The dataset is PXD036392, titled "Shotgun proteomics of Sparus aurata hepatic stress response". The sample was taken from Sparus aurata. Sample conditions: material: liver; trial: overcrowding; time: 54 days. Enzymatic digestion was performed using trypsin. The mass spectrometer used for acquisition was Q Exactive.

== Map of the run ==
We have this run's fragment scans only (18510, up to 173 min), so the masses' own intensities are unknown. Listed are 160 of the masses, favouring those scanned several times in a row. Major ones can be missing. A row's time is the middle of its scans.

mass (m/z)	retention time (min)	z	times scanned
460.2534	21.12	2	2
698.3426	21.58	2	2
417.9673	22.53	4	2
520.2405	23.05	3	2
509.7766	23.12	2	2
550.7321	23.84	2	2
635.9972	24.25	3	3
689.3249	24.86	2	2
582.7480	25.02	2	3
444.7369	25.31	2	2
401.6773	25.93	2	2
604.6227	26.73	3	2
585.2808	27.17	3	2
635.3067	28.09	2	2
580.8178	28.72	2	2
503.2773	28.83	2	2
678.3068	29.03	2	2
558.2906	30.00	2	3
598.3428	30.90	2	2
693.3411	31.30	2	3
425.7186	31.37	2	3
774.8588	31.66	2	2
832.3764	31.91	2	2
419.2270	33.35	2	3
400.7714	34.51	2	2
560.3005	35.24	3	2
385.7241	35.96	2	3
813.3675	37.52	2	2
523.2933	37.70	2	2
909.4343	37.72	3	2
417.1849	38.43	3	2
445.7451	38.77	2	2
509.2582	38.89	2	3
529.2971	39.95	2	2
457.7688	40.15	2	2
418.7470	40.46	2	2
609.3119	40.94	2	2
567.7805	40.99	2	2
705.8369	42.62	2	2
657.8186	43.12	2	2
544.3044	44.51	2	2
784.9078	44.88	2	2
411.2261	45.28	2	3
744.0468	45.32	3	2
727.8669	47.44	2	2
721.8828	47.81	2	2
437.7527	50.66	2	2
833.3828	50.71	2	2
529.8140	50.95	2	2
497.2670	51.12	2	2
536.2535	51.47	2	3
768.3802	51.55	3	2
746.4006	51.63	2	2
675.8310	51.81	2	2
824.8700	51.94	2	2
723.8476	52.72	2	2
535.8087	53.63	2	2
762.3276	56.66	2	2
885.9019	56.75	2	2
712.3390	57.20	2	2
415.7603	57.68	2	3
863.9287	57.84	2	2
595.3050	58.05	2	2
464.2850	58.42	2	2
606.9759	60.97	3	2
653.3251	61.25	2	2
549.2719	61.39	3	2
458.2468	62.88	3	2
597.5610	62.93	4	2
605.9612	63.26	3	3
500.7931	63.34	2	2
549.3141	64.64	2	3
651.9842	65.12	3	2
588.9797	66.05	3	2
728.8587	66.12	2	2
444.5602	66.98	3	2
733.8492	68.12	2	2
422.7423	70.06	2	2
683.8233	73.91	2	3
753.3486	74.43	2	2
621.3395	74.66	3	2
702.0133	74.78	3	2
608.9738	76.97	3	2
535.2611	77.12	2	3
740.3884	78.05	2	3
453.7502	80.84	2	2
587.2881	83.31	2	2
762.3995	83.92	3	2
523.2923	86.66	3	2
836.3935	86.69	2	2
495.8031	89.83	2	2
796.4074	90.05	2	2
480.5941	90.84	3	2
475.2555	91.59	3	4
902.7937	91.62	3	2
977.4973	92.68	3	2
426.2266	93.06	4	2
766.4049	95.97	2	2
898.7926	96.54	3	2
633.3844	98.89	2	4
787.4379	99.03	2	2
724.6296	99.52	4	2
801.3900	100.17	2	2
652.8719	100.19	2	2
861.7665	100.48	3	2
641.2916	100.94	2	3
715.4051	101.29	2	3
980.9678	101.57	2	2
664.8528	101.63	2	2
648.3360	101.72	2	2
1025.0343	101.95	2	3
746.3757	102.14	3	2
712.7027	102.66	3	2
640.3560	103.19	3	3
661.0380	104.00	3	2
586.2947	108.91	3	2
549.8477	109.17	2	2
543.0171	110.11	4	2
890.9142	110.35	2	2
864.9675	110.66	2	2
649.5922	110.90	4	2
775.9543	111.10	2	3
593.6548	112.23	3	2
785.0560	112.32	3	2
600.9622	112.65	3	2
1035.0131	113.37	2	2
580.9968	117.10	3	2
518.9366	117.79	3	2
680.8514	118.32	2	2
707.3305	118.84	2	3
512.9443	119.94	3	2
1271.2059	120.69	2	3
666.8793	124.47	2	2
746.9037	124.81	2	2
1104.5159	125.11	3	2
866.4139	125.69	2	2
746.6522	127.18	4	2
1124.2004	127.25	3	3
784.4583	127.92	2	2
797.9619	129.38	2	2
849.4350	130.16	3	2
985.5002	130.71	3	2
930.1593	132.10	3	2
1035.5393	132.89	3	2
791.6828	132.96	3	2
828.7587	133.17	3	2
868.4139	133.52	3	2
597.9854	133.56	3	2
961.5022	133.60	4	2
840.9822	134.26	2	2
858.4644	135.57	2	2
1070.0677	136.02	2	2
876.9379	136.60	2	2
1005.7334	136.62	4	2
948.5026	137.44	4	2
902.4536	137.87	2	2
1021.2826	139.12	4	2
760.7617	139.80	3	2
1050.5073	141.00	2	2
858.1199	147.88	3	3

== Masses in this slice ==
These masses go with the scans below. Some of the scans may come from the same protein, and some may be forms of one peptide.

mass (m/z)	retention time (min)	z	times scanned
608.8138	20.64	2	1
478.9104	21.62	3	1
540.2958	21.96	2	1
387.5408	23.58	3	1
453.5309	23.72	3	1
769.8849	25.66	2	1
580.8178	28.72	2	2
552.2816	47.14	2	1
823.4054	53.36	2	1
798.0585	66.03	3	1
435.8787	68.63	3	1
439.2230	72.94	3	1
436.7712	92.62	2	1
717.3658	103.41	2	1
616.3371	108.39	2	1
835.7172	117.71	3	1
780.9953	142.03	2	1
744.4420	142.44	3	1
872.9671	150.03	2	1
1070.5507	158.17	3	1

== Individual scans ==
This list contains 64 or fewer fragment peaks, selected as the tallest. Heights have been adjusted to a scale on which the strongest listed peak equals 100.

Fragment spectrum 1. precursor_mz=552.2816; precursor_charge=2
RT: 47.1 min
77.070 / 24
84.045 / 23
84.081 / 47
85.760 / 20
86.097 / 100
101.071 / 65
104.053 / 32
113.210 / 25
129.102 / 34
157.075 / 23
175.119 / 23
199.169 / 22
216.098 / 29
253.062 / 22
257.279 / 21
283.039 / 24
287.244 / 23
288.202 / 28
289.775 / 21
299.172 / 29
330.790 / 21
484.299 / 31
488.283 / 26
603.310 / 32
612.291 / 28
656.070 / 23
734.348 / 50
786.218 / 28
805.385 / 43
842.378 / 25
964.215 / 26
Best match: LGQAMDAELR (near certain)
Source protein: Succinate-semialdehyde dehydrogenase (ALDH5A1, A0A671WHH4)
Identified fragments: 84.045 -> imm E-18, 86.097 -> imm L/I, 101.071 -> imm Q, 104.053 -> imm M, 175.119 -> y1, 288.202 -> y2, 299.172 -> b3, 488.283 -> y4, 603.310 -> y5, 734.348 -> y6, 805.385 -> y7

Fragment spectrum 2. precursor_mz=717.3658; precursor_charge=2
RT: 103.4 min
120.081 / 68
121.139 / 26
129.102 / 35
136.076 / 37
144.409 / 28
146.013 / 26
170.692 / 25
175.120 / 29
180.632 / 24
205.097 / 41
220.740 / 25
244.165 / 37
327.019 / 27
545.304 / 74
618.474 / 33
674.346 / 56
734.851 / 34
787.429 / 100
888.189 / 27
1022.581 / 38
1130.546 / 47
Best match: GFVDDIIEPATTR (near certain)
Source protein: Propionyl-CoA carboxylase beta chain, mitochondrial (PCCB, A0A671WPX5)
Identified fragments: 120.081 -> imm F, 175.120 -> y1, 205.097 -> b2, 545.304 -> y5, 674.346 -> y6, 787.429 -> y7

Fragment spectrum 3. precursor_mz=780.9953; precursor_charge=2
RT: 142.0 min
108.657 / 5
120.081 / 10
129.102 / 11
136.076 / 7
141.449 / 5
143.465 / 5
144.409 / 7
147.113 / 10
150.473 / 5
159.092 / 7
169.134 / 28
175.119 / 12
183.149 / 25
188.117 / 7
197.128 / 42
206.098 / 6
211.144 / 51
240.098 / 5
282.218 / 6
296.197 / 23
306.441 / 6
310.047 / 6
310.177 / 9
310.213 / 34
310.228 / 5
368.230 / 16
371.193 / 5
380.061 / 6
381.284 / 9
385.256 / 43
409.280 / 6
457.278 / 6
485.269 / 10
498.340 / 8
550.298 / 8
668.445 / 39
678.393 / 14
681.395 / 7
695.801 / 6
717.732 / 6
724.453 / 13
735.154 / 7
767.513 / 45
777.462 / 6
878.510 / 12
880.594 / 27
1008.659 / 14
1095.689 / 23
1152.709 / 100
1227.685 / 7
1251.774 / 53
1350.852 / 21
Best match: LPVVGSQIVGLIPLR (near certain)
Source protein: Formimidoyltransferase-cyclodeaminase (FTCD, A0A671YZ77)
Identified fragments: 169.134 -> internal PV-28, 175.119 -> y1, 183.149 -> a2, 197.128 -> internal PV, 211.144 -> b2, 282.218 -> a3, 296.197 -> internal PVV, 310.213 -> b3, 368.230 -> y3-17, 381.284 -> a4, 385.256 -> y3, 409.280 -> b4, 498.340 -> y4, 668.445 -> y6, 681.395 -> b7, 724.453 -> y14(2+), 767.513 -> y7, 880.594 -> y8, 1008.659 -> y9, 1095.689 -> y10, 1152.709 -> y11, 1251.774 -> y12, 1350.852 -> y13

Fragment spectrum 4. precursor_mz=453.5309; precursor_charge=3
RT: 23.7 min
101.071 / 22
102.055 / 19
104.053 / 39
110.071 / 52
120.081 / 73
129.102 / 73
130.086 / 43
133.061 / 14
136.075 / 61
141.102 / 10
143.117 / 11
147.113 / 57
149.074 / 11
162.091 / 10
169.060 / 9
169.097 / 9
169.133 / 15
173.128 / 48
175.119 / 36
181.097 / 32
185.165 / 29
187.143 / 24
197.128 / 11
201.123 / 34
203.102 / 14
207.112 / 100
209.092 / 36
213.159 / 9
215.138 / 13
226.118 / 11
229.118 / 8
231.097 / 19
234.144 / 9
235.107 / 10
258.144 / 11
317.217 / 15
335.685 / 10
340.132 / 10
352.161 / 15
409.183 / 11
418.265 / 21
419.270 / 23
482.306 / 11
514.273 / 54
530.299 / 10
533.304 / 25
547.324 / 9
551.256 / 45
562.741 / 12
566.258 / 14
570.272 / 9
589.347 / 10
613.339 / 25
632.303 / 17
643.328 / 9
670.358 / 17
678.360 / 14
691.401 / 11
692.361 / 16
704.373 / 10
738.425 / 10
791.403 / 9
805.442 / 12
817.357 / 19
Best match: SFSGYGGHGMSSGK (very likely)
Source protein: Keratin, type II cytoskeletal 8-like (LOC115583920, A0A671XHD7) (or a close relative)
Identified fragments: 104.053 -> imm M, 110.071 -> imm H, 120.081 -> imm F, 129.102 -> y1-18, 130.086 -> y1-17, 136.075 -> imm Y, 147.113 -> y1, 207.112 -> a2, 235.107 -> b2, 352.161 -> y7(2+), 409.183 -> y9(2+), 562.741 -> y12(2+), 566.258 -> y6, 817.357 -> y9

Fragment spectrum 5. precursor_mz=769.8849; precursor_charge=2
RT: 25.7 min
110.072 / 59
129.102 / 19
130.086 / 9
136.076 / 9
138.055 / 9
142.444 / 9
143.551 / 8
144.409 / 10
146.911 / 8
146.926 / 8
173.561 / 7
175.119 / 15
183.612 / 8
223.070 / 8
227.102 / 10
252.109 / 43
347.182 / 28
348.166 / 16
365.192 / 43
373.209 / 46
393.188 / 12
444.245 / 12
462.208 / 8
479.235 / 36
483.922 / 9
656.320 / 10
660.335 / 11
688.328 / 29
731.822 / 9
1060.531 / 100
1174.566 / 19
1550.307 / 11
Best match: NLHNPPTASYAPEK (very likely)
Source protein: Kynurenine/alpha-aminoadipate aminotransferase, mitochondrial (AADAT, A0A671W152)
Identified fragments: 110.072 -> imm H, 129.102 -> y1-18, 130.086 -> y1-17, 136.076 -> imm Y, 227.102 -> internal PE, 252.109 -> internal HN, 347.182 -> b3-18, 348.166 -> b3-17, 365.192 -> b3, 373.209 -> y3, 444.245 -> y4, 462.208 -> b4-17, 479.235 -> b4, 656.320 -> y12(2+), 1060.531 -> y10, 1174.566 -> y11

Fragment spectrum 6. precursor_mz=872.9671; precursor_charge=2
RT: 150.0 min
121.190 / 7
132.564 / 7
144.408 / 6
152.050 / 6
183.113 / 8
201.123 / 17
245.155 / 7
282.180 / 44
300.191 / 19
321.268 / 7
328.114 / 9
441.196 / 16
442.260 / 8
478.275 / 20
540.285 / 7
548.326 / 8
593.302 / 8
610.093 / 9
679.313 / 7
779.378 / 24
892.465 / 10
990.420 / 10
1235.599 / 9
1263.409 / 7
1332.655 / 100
Best match: LSVLPDDLIWDVFGR (near certain)
Source protein: Lipase (LIPA, A0A671XFV7)
Identified fragments: 183.113 -> b2-18, 201.123 -> b2, 282.180 -> b3-18, 300.191 -> b3, 328.114 -> internal PDD, 441.196 -> internal LPDD, 478.275 -> y4, 593.302 -> y5, 779.378 -> y6, 892.465 -> y7, 1235.599 -> y10, 1332.655 -> y11

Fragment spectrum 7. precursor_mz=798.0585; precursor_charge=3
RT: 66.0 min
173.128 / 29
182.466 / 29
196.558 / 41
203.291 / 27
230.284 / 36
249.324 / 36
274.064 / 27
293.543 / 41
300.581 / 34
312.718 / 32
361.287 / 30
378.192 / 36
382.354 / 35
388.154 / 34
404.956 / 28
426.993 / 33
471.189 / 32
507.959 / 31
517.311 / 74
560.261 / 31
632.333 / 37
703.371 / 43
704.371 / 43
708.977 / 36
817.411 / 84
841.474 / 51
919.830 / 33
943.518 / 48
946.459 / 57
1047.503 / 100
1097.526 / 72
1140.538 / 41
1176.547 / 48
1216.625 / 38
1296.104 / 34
Best match: LSSSESRIDQLETENADLQTR (very likely)
Source protein: C1q domain-containing protein (A0A671X0C7)
Identified fragments: 173.128 -> a2, 517.311 -> y4, 632.333 -> y5, 703.371 -> y6, 817.411 -> y7, 946.459 -> y8, 1047.503 -> y9, 1176.547 -> y10, 1216.625 -> b11

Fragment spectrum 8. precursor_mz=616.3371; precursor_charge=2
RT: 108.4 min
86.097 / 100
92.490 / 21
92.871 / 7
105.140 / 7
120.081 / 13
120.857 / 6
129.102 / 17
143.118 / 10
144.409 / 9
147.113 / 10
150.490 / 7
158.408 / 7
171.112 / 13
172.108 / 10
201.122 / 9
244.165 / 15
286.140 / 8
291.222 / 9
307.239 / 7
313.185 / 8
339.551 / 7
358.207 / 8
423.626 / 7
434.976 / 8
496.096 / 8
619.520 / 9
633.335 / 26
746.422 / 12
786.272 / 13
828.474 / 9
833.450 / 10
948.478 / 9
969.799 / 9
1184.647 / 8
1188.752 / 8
Best match: LGLDSLGAFNPK (near certain)
Source protein: Formimidoyltransferase-cyclodeaminase (FTCD, A0A671YZ77)
Identified fragments: 86.097 -> imm L/I, 120.081 -> imm F, 129.102 -> y1-18, 143.118 -> a2, 147.113 -> y1, 171.112 -> b2, 201.122 -> internal SL, 244.165 -> y2, 286.140 -> internal GLD, 358.207 -> y3, 633.335 -> y6, 746.422 -> y7, 833.450 -> y8, 948.478 -> y9

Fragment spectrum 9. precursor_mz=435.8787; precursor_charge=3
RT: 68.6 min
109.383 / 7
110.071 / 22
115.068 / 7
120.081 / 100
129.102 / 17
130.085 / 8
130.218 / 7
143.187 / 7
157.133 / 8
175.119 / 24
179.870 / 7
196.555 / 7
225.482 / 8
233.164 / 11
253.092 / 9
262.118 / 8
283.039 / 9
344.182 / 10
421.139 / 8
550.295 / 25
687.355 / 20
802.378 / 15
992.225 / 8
Best match: IFNEDHDLFR (very likely)
Source protein: Long-chain specific acyl-CoA dehydrogenase, mitochondrial (ACADL, A0A671WYB1)
Identified fragments: 110.071 -> imm H, 120.081 -> imm F, 175.119 -> y1, 233.164 -> a2, 253.092 -> internal DH, 262.118 -> internal FN, 344.182 -> y5(2+), 550.295 -> y4, 687.355 -> y5, 802.378 -> y6

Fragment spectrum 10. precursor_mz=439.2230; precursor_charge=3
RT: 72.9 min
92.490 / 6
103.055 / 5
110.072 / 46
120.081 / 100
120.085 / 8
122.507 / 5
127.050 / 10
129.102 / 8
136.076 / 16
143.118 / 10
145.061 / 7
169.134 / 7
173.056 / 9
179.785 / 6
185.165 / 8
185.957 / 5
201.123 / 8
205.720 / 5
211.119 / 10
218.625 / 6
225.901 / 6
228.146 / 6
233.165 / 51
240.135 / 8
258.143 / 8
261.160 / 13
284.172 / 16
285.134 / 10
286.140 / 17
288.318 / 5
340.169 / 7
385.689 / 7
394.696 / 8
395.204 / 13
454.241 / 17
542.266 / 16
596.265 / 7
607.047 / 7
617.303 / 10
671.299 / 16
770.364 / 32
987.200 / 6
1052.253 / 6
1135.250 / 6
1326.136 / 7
Best match: DGLFIVEEEHK (near certain)
Source protein: Formimidoyltransferase-cyclodeaminase (FTCD, A0A671YZ77)
Identified fragments: 110.072 -> imm H, 120.081 -> imm F, 129.102 -> y1-18, 145.061 -> a2, 173.056 -> b2, 233.165 -> internal LF-28, 258.143 -> a3, 261.160 -> internal LF, 284.172 -> y2, 286.140 -> b3, 385.689 -> y6(2+), 395.204 -> y3-18, 671.299 -> y5, 770.364 -> y6

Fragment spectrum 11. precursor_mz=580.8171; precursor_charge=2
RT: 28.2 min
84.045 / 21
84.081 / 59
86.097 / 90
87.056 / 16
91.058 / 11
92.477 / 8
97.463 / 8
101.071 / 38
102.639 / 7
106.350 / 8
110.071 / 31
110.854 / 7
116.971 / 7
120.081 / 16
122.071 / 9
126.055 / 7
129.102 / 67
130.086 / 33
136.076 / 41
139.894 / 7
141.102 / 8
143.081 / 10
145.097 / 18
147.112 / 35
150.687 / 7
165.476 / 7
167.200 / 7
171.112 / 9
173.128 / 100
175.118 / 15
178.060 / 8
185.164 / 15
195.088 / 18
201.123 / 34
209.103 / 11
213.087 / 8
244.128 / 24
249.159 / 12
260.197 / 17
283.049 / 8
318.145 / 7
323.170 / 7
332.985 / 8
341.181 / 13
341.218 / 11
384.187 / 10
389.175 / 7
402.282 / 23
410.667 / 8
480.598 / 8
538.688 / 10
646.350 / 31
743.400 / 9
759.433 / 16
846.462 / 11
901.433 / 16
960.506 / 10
Best match: SLNSIEDVRK (near certain)
Source protein: inorganic diphosphatase (PPA2, A0A671X0U5)
Identified fragments: 84.045 -> imm E-18, 84.081 -> imm K-17, 86.097 -> imm L/I, 87.056 -> imm N, 129.102 -> y1-18, 130.086 -> y1-17, 147.112 -> y1, 173.128 -> a2, 201.123 -> b2, 384.187 -> b4-18, 402.282 -> y3, 646.350 -> y5, 759.433 -> y6, 846.462 -> y7, 960.506 -> y8

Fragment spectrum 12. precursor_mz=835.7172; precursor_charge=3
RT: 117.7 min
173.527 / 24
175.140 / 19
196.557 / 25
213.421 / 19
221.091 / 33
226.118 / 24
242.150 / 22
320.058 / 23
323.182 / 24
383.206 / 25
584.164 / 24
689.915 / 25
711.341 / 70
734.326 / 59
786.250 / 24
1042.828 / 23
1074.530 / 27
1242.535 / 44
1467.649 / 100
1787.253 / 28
Best match: GYIWNYGAIPQTWEDPNHTDK (toss-up)
Source protein: inorganic diphosphatase (PPA2, A0A671X0U5), if the peptide is right
Identified fragments: 221.091 -> b2, 226.118 -> internal PQ, 242.150 -> internal GAI, 711.341 -> y6, 734.326 -> y12(2+), 1242.535 -> y10, 1467.649 -> y12

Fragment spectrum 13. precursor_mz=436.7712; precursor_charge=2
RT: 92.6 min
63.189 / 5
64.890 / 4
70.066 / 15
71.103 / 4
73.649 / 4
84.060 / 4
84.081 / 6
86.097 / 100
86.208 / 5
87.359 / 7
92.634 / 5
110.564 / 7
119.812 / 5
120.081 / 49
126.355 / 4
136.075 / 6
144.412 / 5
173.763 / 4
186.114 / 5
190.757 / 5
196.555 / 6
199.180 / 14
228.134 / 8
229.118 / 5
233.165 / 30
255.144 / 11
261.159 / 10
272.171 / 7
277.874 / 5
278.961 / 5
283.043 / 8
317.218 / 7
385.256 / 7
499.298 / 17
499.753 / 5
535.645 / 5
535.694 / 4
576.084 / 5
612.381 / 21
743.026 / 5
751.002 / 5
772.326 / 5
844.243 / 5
Best match: LFINLPR (near certain)
Source protein: Thioredoxin-like 1 (TXNL1, A0A671V7N9)
Identified fragments: 70.066 -> imm P, 86.097 -> imm L/I, 120.081 -> imm F, 228.134 -> internal IN, 233.165 -> a2, 255.144 -> y2-17, 261.159 -> b2, 272.171 -> y2, 385.256 -> y3, 499.298 -> y4, 612.381 -> y5

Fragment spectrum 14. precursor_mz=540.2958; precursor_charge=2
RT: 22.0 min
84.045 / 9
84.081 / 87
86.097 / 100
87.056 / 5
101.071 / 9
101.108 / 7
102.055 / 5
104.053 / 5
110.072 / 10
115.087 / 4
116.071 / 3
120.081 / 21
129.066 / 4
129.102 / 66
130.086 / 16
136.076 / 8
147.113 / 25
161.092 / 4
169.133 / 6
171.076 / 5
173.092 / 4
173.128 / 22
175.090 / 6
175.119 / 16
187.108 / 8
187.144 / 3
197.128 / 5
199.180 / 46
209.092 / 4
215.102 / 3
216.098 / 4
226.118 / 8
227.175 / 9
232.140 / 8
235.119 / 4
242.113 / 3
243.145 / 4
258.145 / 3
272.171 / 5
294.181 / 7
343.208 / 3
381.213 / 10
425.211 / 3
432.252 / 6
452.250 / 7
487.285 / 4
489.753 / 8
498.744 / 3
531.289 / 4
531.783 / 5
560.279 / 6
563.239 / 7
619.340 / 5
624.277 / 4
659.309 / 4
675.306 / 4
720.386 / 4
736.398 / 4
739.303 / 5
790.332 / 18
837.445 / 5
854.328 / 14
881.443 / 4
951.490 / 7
Best match: KNTTQNVFK (near certain)
Source protein: Synaptic Ras GTPase activating protein 1 (SYNGAP1, A0A671WT30)
Identified fragments: 84.045 -> imm Q-17, 84.081 -> imm K-17, 87.056 -> imm N, 101.071 -> imm Q, 101.108 -> a1, 120.081 -> imm F, 129.102 -> y1-18, 130.086 -> y1-17, 147.113 -> y1, 226.118 -> b2-17, 243.145 -> b2, 294.181 -> y2, 531.289 -> parent-18(2+), 531.783 -> parent-17(2+), 736.398 -> y6, 837.445 -> y7, 951.490 -> y8

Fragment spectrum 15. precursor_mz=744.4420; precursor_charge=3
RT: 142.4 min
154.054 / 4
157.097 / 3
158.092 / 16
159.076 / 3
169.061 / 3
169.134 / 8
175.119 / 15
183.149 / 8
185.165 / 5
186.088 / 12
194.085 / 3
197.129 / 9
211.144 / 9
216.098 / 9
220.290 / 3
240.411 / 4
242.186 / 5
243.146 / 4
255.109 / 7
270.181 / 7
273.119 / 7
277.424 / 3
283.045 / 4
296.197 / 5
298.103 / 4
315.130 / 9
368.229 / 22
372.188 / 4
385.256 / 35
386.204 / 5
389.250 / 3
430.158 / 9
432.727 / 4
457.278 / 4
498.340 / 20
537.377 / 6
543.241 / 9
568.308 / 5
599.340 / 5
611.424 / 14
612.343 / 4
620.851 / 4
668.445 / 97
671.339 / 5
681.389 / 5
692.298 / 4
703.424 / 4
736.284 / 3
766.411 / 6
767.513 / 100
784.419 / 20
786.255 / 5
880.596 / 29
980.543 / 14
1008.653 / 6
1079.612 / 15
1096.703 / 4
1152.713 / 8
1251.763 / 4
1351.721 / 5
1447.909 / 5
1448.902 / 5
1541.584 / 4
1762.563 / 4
Against scan 3, this peptide measures about 670.33 Da heavier. Shared peaks include that scan's y1, y3, y4, y6, y7, y8, y9 and y11. Moved by the same mass: scan 3's b3 to 980.543 (b9 here), b4 to 1079.612 (b10 here), b7 to 1351.721 (b13 here).
Best match: NAEDLKLPVVGSQIVGLIPLR (near certain)
Source protein: Formimidoyltransferase-cyclodeaminase (FTCD, A0A671YZ77)
Identified fragments: 157.097 -> internal VG, 158.092 -> a2, 169.061 -> b2-17, 169.134 -> internal PV-28, 175.119 -> y1, 183.149 -> internal LP-28, 186.088 -> b2, 197.129 -> internal PV, 211.144 -> internal LP, 216.098 -> internal SQ, 242.186 -> internal LK, 255.109 -> internal GSQ-18, 270.181 -> internal IVG, 273.119 -> internal GSQ, 296.197 -> internal PVV, 298.103 -> b3-17, 315.130 -> b3, 368.229 -> y3-17, 372.188 -> internal VGSQ, 385.256 -> y3, 386.204 -> internal GSQI, 430.158 -> b4, 432.727 -> b8-17(2+), 498.340 -> y4, 543.241 -> b5, 568.308 -> internal PVVGSQ, 611.424 -> y5, 668.445 -> y6, 671.339 -> b6, 766.411 -> b7-18, 767.513 -> y7, 784.419 -> b7, 880.596 -> y8, 980.543 -> b9, 1008.653 -> y9, 1079.612 -> b10, 1152.713 -> y11, 1351.721 -> b13, 1447.909 -> y14, 1448.902 -> y14 M+1

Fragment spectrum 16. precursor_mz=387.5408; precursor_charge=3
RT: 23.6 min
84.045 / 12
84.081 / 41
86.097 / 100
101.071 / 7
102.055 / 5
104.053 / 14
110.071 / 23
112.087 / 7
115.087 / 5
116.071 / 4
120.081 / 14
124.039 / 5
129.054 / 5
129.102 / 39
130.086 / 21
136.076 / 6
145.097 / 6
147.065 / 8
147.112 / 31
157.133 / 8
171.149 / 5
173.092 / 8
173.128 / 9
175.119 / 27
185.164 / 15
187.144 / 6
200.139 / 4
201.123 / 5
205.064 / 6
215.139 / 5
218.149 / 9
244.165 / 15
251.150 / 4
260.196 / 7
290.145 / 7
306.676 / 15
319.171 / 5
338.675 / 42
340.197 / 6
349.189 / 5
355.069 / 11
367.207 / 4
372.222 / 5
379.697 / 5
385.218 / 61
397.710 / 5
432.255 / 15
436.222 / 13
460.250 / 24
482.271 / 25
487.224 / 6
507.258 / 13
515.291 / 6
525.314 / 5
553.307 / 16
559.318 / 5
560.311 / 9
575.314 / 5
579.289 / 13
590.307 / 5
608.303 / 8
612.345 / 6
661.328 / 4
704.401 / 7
Best match: RLDPATASMAK (near certain)
Source protein: Long-chain specific acyl-CoA dehydrogenase, mitochondrial (ACADL, A0A671WYB1)
Identified fragments: 84.081 -> imm K-17, 86.097 -> imm L/I, 104.053 -> imm M, 112.087 -> imm R-17, 129.102 -> y1-18, 130.086 -> y1-17, 145.097 -> internal AT-28, 147.112 -> y1, 173.092 -> internal AT, 200.139 -> y2-18, 201.123 -> y2-17, 218.149 -> y2, 319.171 -> b6-17(2+), 349.189 -> y3, 367.207 -> b3-18, 379.697 -> y8-18(2+), 385.218 -> b3, 397.710 -> b8-18(2+), 436.222 -> y4, 482.271 -> b4, 507.258 -> y5, 525.314 -> a5, 553.307 -> b5, 608.303 -> y6, 661.328 -> y7-18

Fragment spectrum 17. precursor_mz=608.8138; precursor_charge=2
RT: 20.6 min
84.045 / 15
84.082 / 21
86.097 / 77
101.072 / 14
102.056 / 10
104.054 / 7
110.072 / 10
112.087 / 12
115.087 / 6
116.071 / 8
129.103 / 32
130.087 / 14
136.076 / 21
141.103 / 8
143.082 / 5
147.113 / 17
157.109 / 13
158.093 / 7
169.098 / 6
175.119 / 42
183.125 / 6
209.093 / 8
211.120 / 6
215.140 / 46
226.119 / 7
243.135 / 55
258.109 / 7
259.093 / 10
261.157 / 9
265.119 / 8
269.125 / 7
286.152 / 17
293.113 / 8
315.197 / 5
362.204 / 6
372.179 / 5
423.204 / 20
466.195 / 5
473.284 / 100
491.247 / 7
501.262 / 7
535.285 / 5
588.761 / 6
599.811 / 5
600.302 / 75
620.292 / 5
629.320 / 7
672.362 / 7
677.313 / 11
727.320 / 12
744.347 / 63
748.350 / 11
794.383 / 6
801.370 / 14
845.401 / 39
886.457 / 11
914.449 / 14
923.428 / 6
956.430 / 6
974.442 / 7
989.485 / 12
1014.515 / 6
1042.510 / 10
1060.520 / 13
Best match: RAAAMQDGLQR (near certain)
Source protein: Formimidoyltransferase-cyclodeaminase (FTCD, A0A671YZ77)
Identified fragments: 84.045 -> imm Q-17, 86.097 -> imm L/I, 101.072 -> imm Q, 104.054 -> imm M, 112.087 -> imm R-17, 115.087 -> internal AA-28, 143.082 -> internal AA, 157.109 -> y1-18, 158.093 -> y1-17, 175.119 -> y1, 211.120 -> b2-17, 286.152 -> y2-17, 473.284 -> y4, 501.262 -> b5, 599.811 -> parent-18(2+), 600.302 -> parent-17(2+), 629.320 -> b6, 727.320 -> b7-17, 744.347 -> b7, 801.370 -> b8, 886.457 -> a9, 914.449 -> b9, 989.485 -> y9, 1014.515 -> a10, 1042.510 -> b10, 1060.520 -> y10

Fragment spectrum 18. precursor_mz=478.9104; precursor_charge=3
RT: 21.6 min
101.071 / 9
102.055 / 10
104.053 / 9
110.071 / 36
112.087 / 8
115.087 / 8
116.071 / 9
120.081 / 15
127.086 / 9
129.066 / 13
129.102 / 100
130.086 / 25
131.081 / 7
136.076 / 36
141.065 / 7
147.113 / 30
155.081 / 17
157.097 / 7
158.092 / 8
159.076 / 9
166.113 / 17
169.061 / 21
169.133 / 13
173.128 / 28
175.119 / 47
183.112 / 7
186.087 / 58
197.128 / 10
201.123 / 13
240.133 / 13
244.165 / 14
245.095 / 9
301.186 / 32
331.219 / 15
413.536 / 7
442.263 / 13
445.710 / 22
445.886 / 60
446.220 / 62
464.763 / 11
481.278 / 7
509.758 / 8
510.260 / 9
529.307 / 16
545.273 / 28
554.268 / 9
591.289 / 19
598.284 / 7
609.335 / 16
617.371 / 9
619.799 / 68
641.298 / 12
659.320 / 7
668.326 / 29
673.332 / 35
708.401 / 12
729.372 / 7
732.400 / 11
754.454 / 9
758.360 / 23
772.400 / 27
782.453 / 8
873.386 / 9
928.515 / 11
Best match: VPGYKPSEMDRR (near certain)
Source protein: Family with sequence similarity 162 member A (FAM162A, A0A671W726)
Identified fragments: 102.055 -> imm E, 104.053 -> imm M, 112.087 -> imm R-17, 136.076 -> imm Y, 158.092 -> y1-17, 166.113 -> y2(2+), 169.133 -> a2, 175.119 -> y1, 197.128 -> b2, 331.219 -> y2, 413.536 -> y10(3+), 445.710 -> y7(2+), 445.886 -> y11(3+), 446.220 -> y11(3+) M+1, 509.758 -> y8(2+), 510.260 -> y8(2+) M+1, 591.289 -> y9(2+), 619.799 -> y10(2+), 659.320 -> y11-18(2+), 668.326 -> y11(2+), 873.386 -> y7-17

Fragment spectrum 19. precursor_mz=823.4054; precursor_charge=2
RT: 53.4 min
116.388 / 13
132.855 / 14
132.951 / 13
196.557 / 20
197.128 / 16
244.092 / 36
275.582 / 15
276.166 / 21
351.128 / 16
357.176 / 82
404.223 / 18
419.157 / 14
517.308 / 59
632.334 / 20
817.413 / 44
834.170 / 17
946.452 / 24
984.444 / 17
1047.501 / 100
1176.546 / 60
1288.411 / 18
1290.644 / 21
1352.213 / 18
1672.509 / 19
Relative to scan 7, the neutral mass is about 746.36 Da lighter. Shared peaks include that scan's y4, y5, y7, y8, y9 and y10.
Best match: IDQLETENADLQTR (near certain)
Source protein: C1q domain-containing protein (A0A671X0C7)
Identified fragments: 244.092 -> internal DQ, 276.166 -> y2, 357.176 -> b3, 404.223 -> y3, 517.308 -> y4, 632.334 -> y5, 817.413 -> y7, 946.452 -> y8, 1047.501 -> y9, 1176.546 -> y10

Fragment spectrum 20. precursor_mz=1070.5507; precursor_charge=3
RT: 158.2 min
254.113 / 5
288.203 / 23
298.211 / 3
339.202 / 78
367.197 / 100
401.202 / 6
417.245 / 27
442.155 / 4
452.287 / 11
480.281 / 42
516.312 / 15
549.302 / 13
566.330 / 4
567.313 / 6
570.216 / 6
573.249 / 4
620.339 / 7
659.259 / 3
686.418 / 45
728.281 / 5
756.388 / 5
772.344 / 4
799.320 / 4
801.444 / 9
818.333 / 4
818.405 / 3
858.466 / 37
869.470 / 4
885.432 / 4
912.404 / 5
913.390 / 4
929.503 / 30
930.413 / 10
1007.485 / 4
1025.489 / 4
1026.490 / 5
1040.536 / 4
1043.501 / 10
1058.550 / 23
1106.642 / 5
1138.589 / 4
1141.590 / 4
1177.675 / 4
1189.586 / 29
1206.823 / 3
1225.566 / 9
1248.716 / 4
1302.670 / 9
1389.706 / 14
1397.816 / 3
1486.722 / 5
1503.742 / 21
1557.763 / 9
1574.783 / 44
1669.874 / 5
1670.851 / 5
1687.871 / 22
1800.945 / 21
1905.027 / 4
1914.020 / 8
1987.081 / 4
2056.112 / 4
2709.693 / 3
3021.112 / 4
Best match: [Gln->pyro-Glu]-QAAIISAEGDSQAALLIANSLMEAGDGLVELR (near certain)
Source protein: Prohibitin (PHB1, A0A671W5R5)
Identified fragments: 254.113 -> b3, 288.203 -> y2, 298.211 -> internal AII, 339.202 -> a4, 367.197 -> b4, 401.202 -> internal ISAE, 417.245 -> y3, 452.287 -> a5, 480.281 -> b5, 516.312 -> y4, 549.302 -> b6-18, 567.313 -> b6, 620.339 -> b7-18, 686.418 -> y6, 801.444 -> y7, 858.466 -> y8, 929.503 -> y9, 1040.536 -> y10-18, 1058.550 -> y10, 1189.586 -> y11, 1225.566 -> b13, 1302.670 -> y12, 1389.706 -> y13, 1486.722 -> y14-17, 1503.742 -> y14, 1557.763 -> y15-17, 1574.783 -> y15, 1670.851 -> y16-17, 1687.871 -> y16, 1800.945 -> y17, 1914.020 -> y18, 2056.112 -> y20

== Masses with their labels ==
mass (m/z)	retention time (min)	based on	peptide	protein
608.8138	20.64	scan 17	RAAAMQDGLQR	FTCD
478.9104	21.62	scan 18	VPGYKPSEMDRR	FAM162A
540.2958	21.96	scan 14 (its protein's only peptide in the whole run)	KNTTQNVFK	SYNGAP1 (rests on one peptide)
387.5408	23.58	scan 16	RLDPATASMAK	ACADL
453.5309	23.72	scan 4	SFSGYGGHGMSSGK	Keratin, type II cytoskeletal 8-like (A0A671XHD7) (or a close relative)
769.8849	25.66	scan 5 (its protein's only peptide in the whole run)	NLHNPPTASYAPEK	AADAT (rests on one peptide)
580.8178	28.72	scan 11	SLNSIEDVRK	PPA2
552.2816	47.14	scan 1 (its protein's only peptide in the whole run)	LGQAMDAELR	ALDH5A1 (rests on one peptide)
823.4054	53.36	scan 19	IDQLETENADLQTR	C1q domain-containing protein (A0A671X0C7)
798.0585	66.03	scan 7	LSSSESRIDQLETENADLQTR	C1q domain-containing protein (A0A671X0C7)
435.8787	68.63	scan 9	IFNEDHDLFR	ACADL
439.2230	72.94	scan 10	DGLFIVEEEHK	FTCD
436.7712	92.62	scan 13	LFINLPR	TXNL1
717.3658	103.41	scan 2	GFVDDIIEPATTR	PCCB
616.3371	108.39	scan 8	LGLDSLGAFNPK	FTCD
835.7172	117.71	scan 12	GYIWNYGAIPQTWEDPNHTDK (uncertain)	PPA2, if the peptide is right
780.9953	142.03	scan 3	LPVVGSQIVGLIPLR	FTCD
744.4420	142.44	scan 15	NAEDLKLPVVGSQIVGLIPLR	FTCD
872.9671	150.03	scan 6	LSVLPDDLIWDVFGR	LIPA
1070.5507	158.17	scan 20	[Gln->pyro-Glu]-QAAIISAEGDSQAALLIANSLMEAGDGLVELR	PHB1

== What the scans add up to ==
- Scans 3, 8, 10, 15 and 17: 5 peptides of Formimidoyltransferase-cyclodeaminase (FTCD, A0A671YZ77). These scans cover residues 256-276, 289-299, 307-318 and 435-445 of its 539 residues.
- Scans 7 and 19: 2 peptides of C1q domain-containing protein (A0A671X0C7). These scans cover residues 87-107 of its 295 residues.
- Scans 9 and 16: 2 peptides of Long-chain specific acyl-CoA dehydrogenase, mitochondrial (ACADL, A0A671WYB1). These scans cover residues 54-63 and 361-371 of its 432 residues.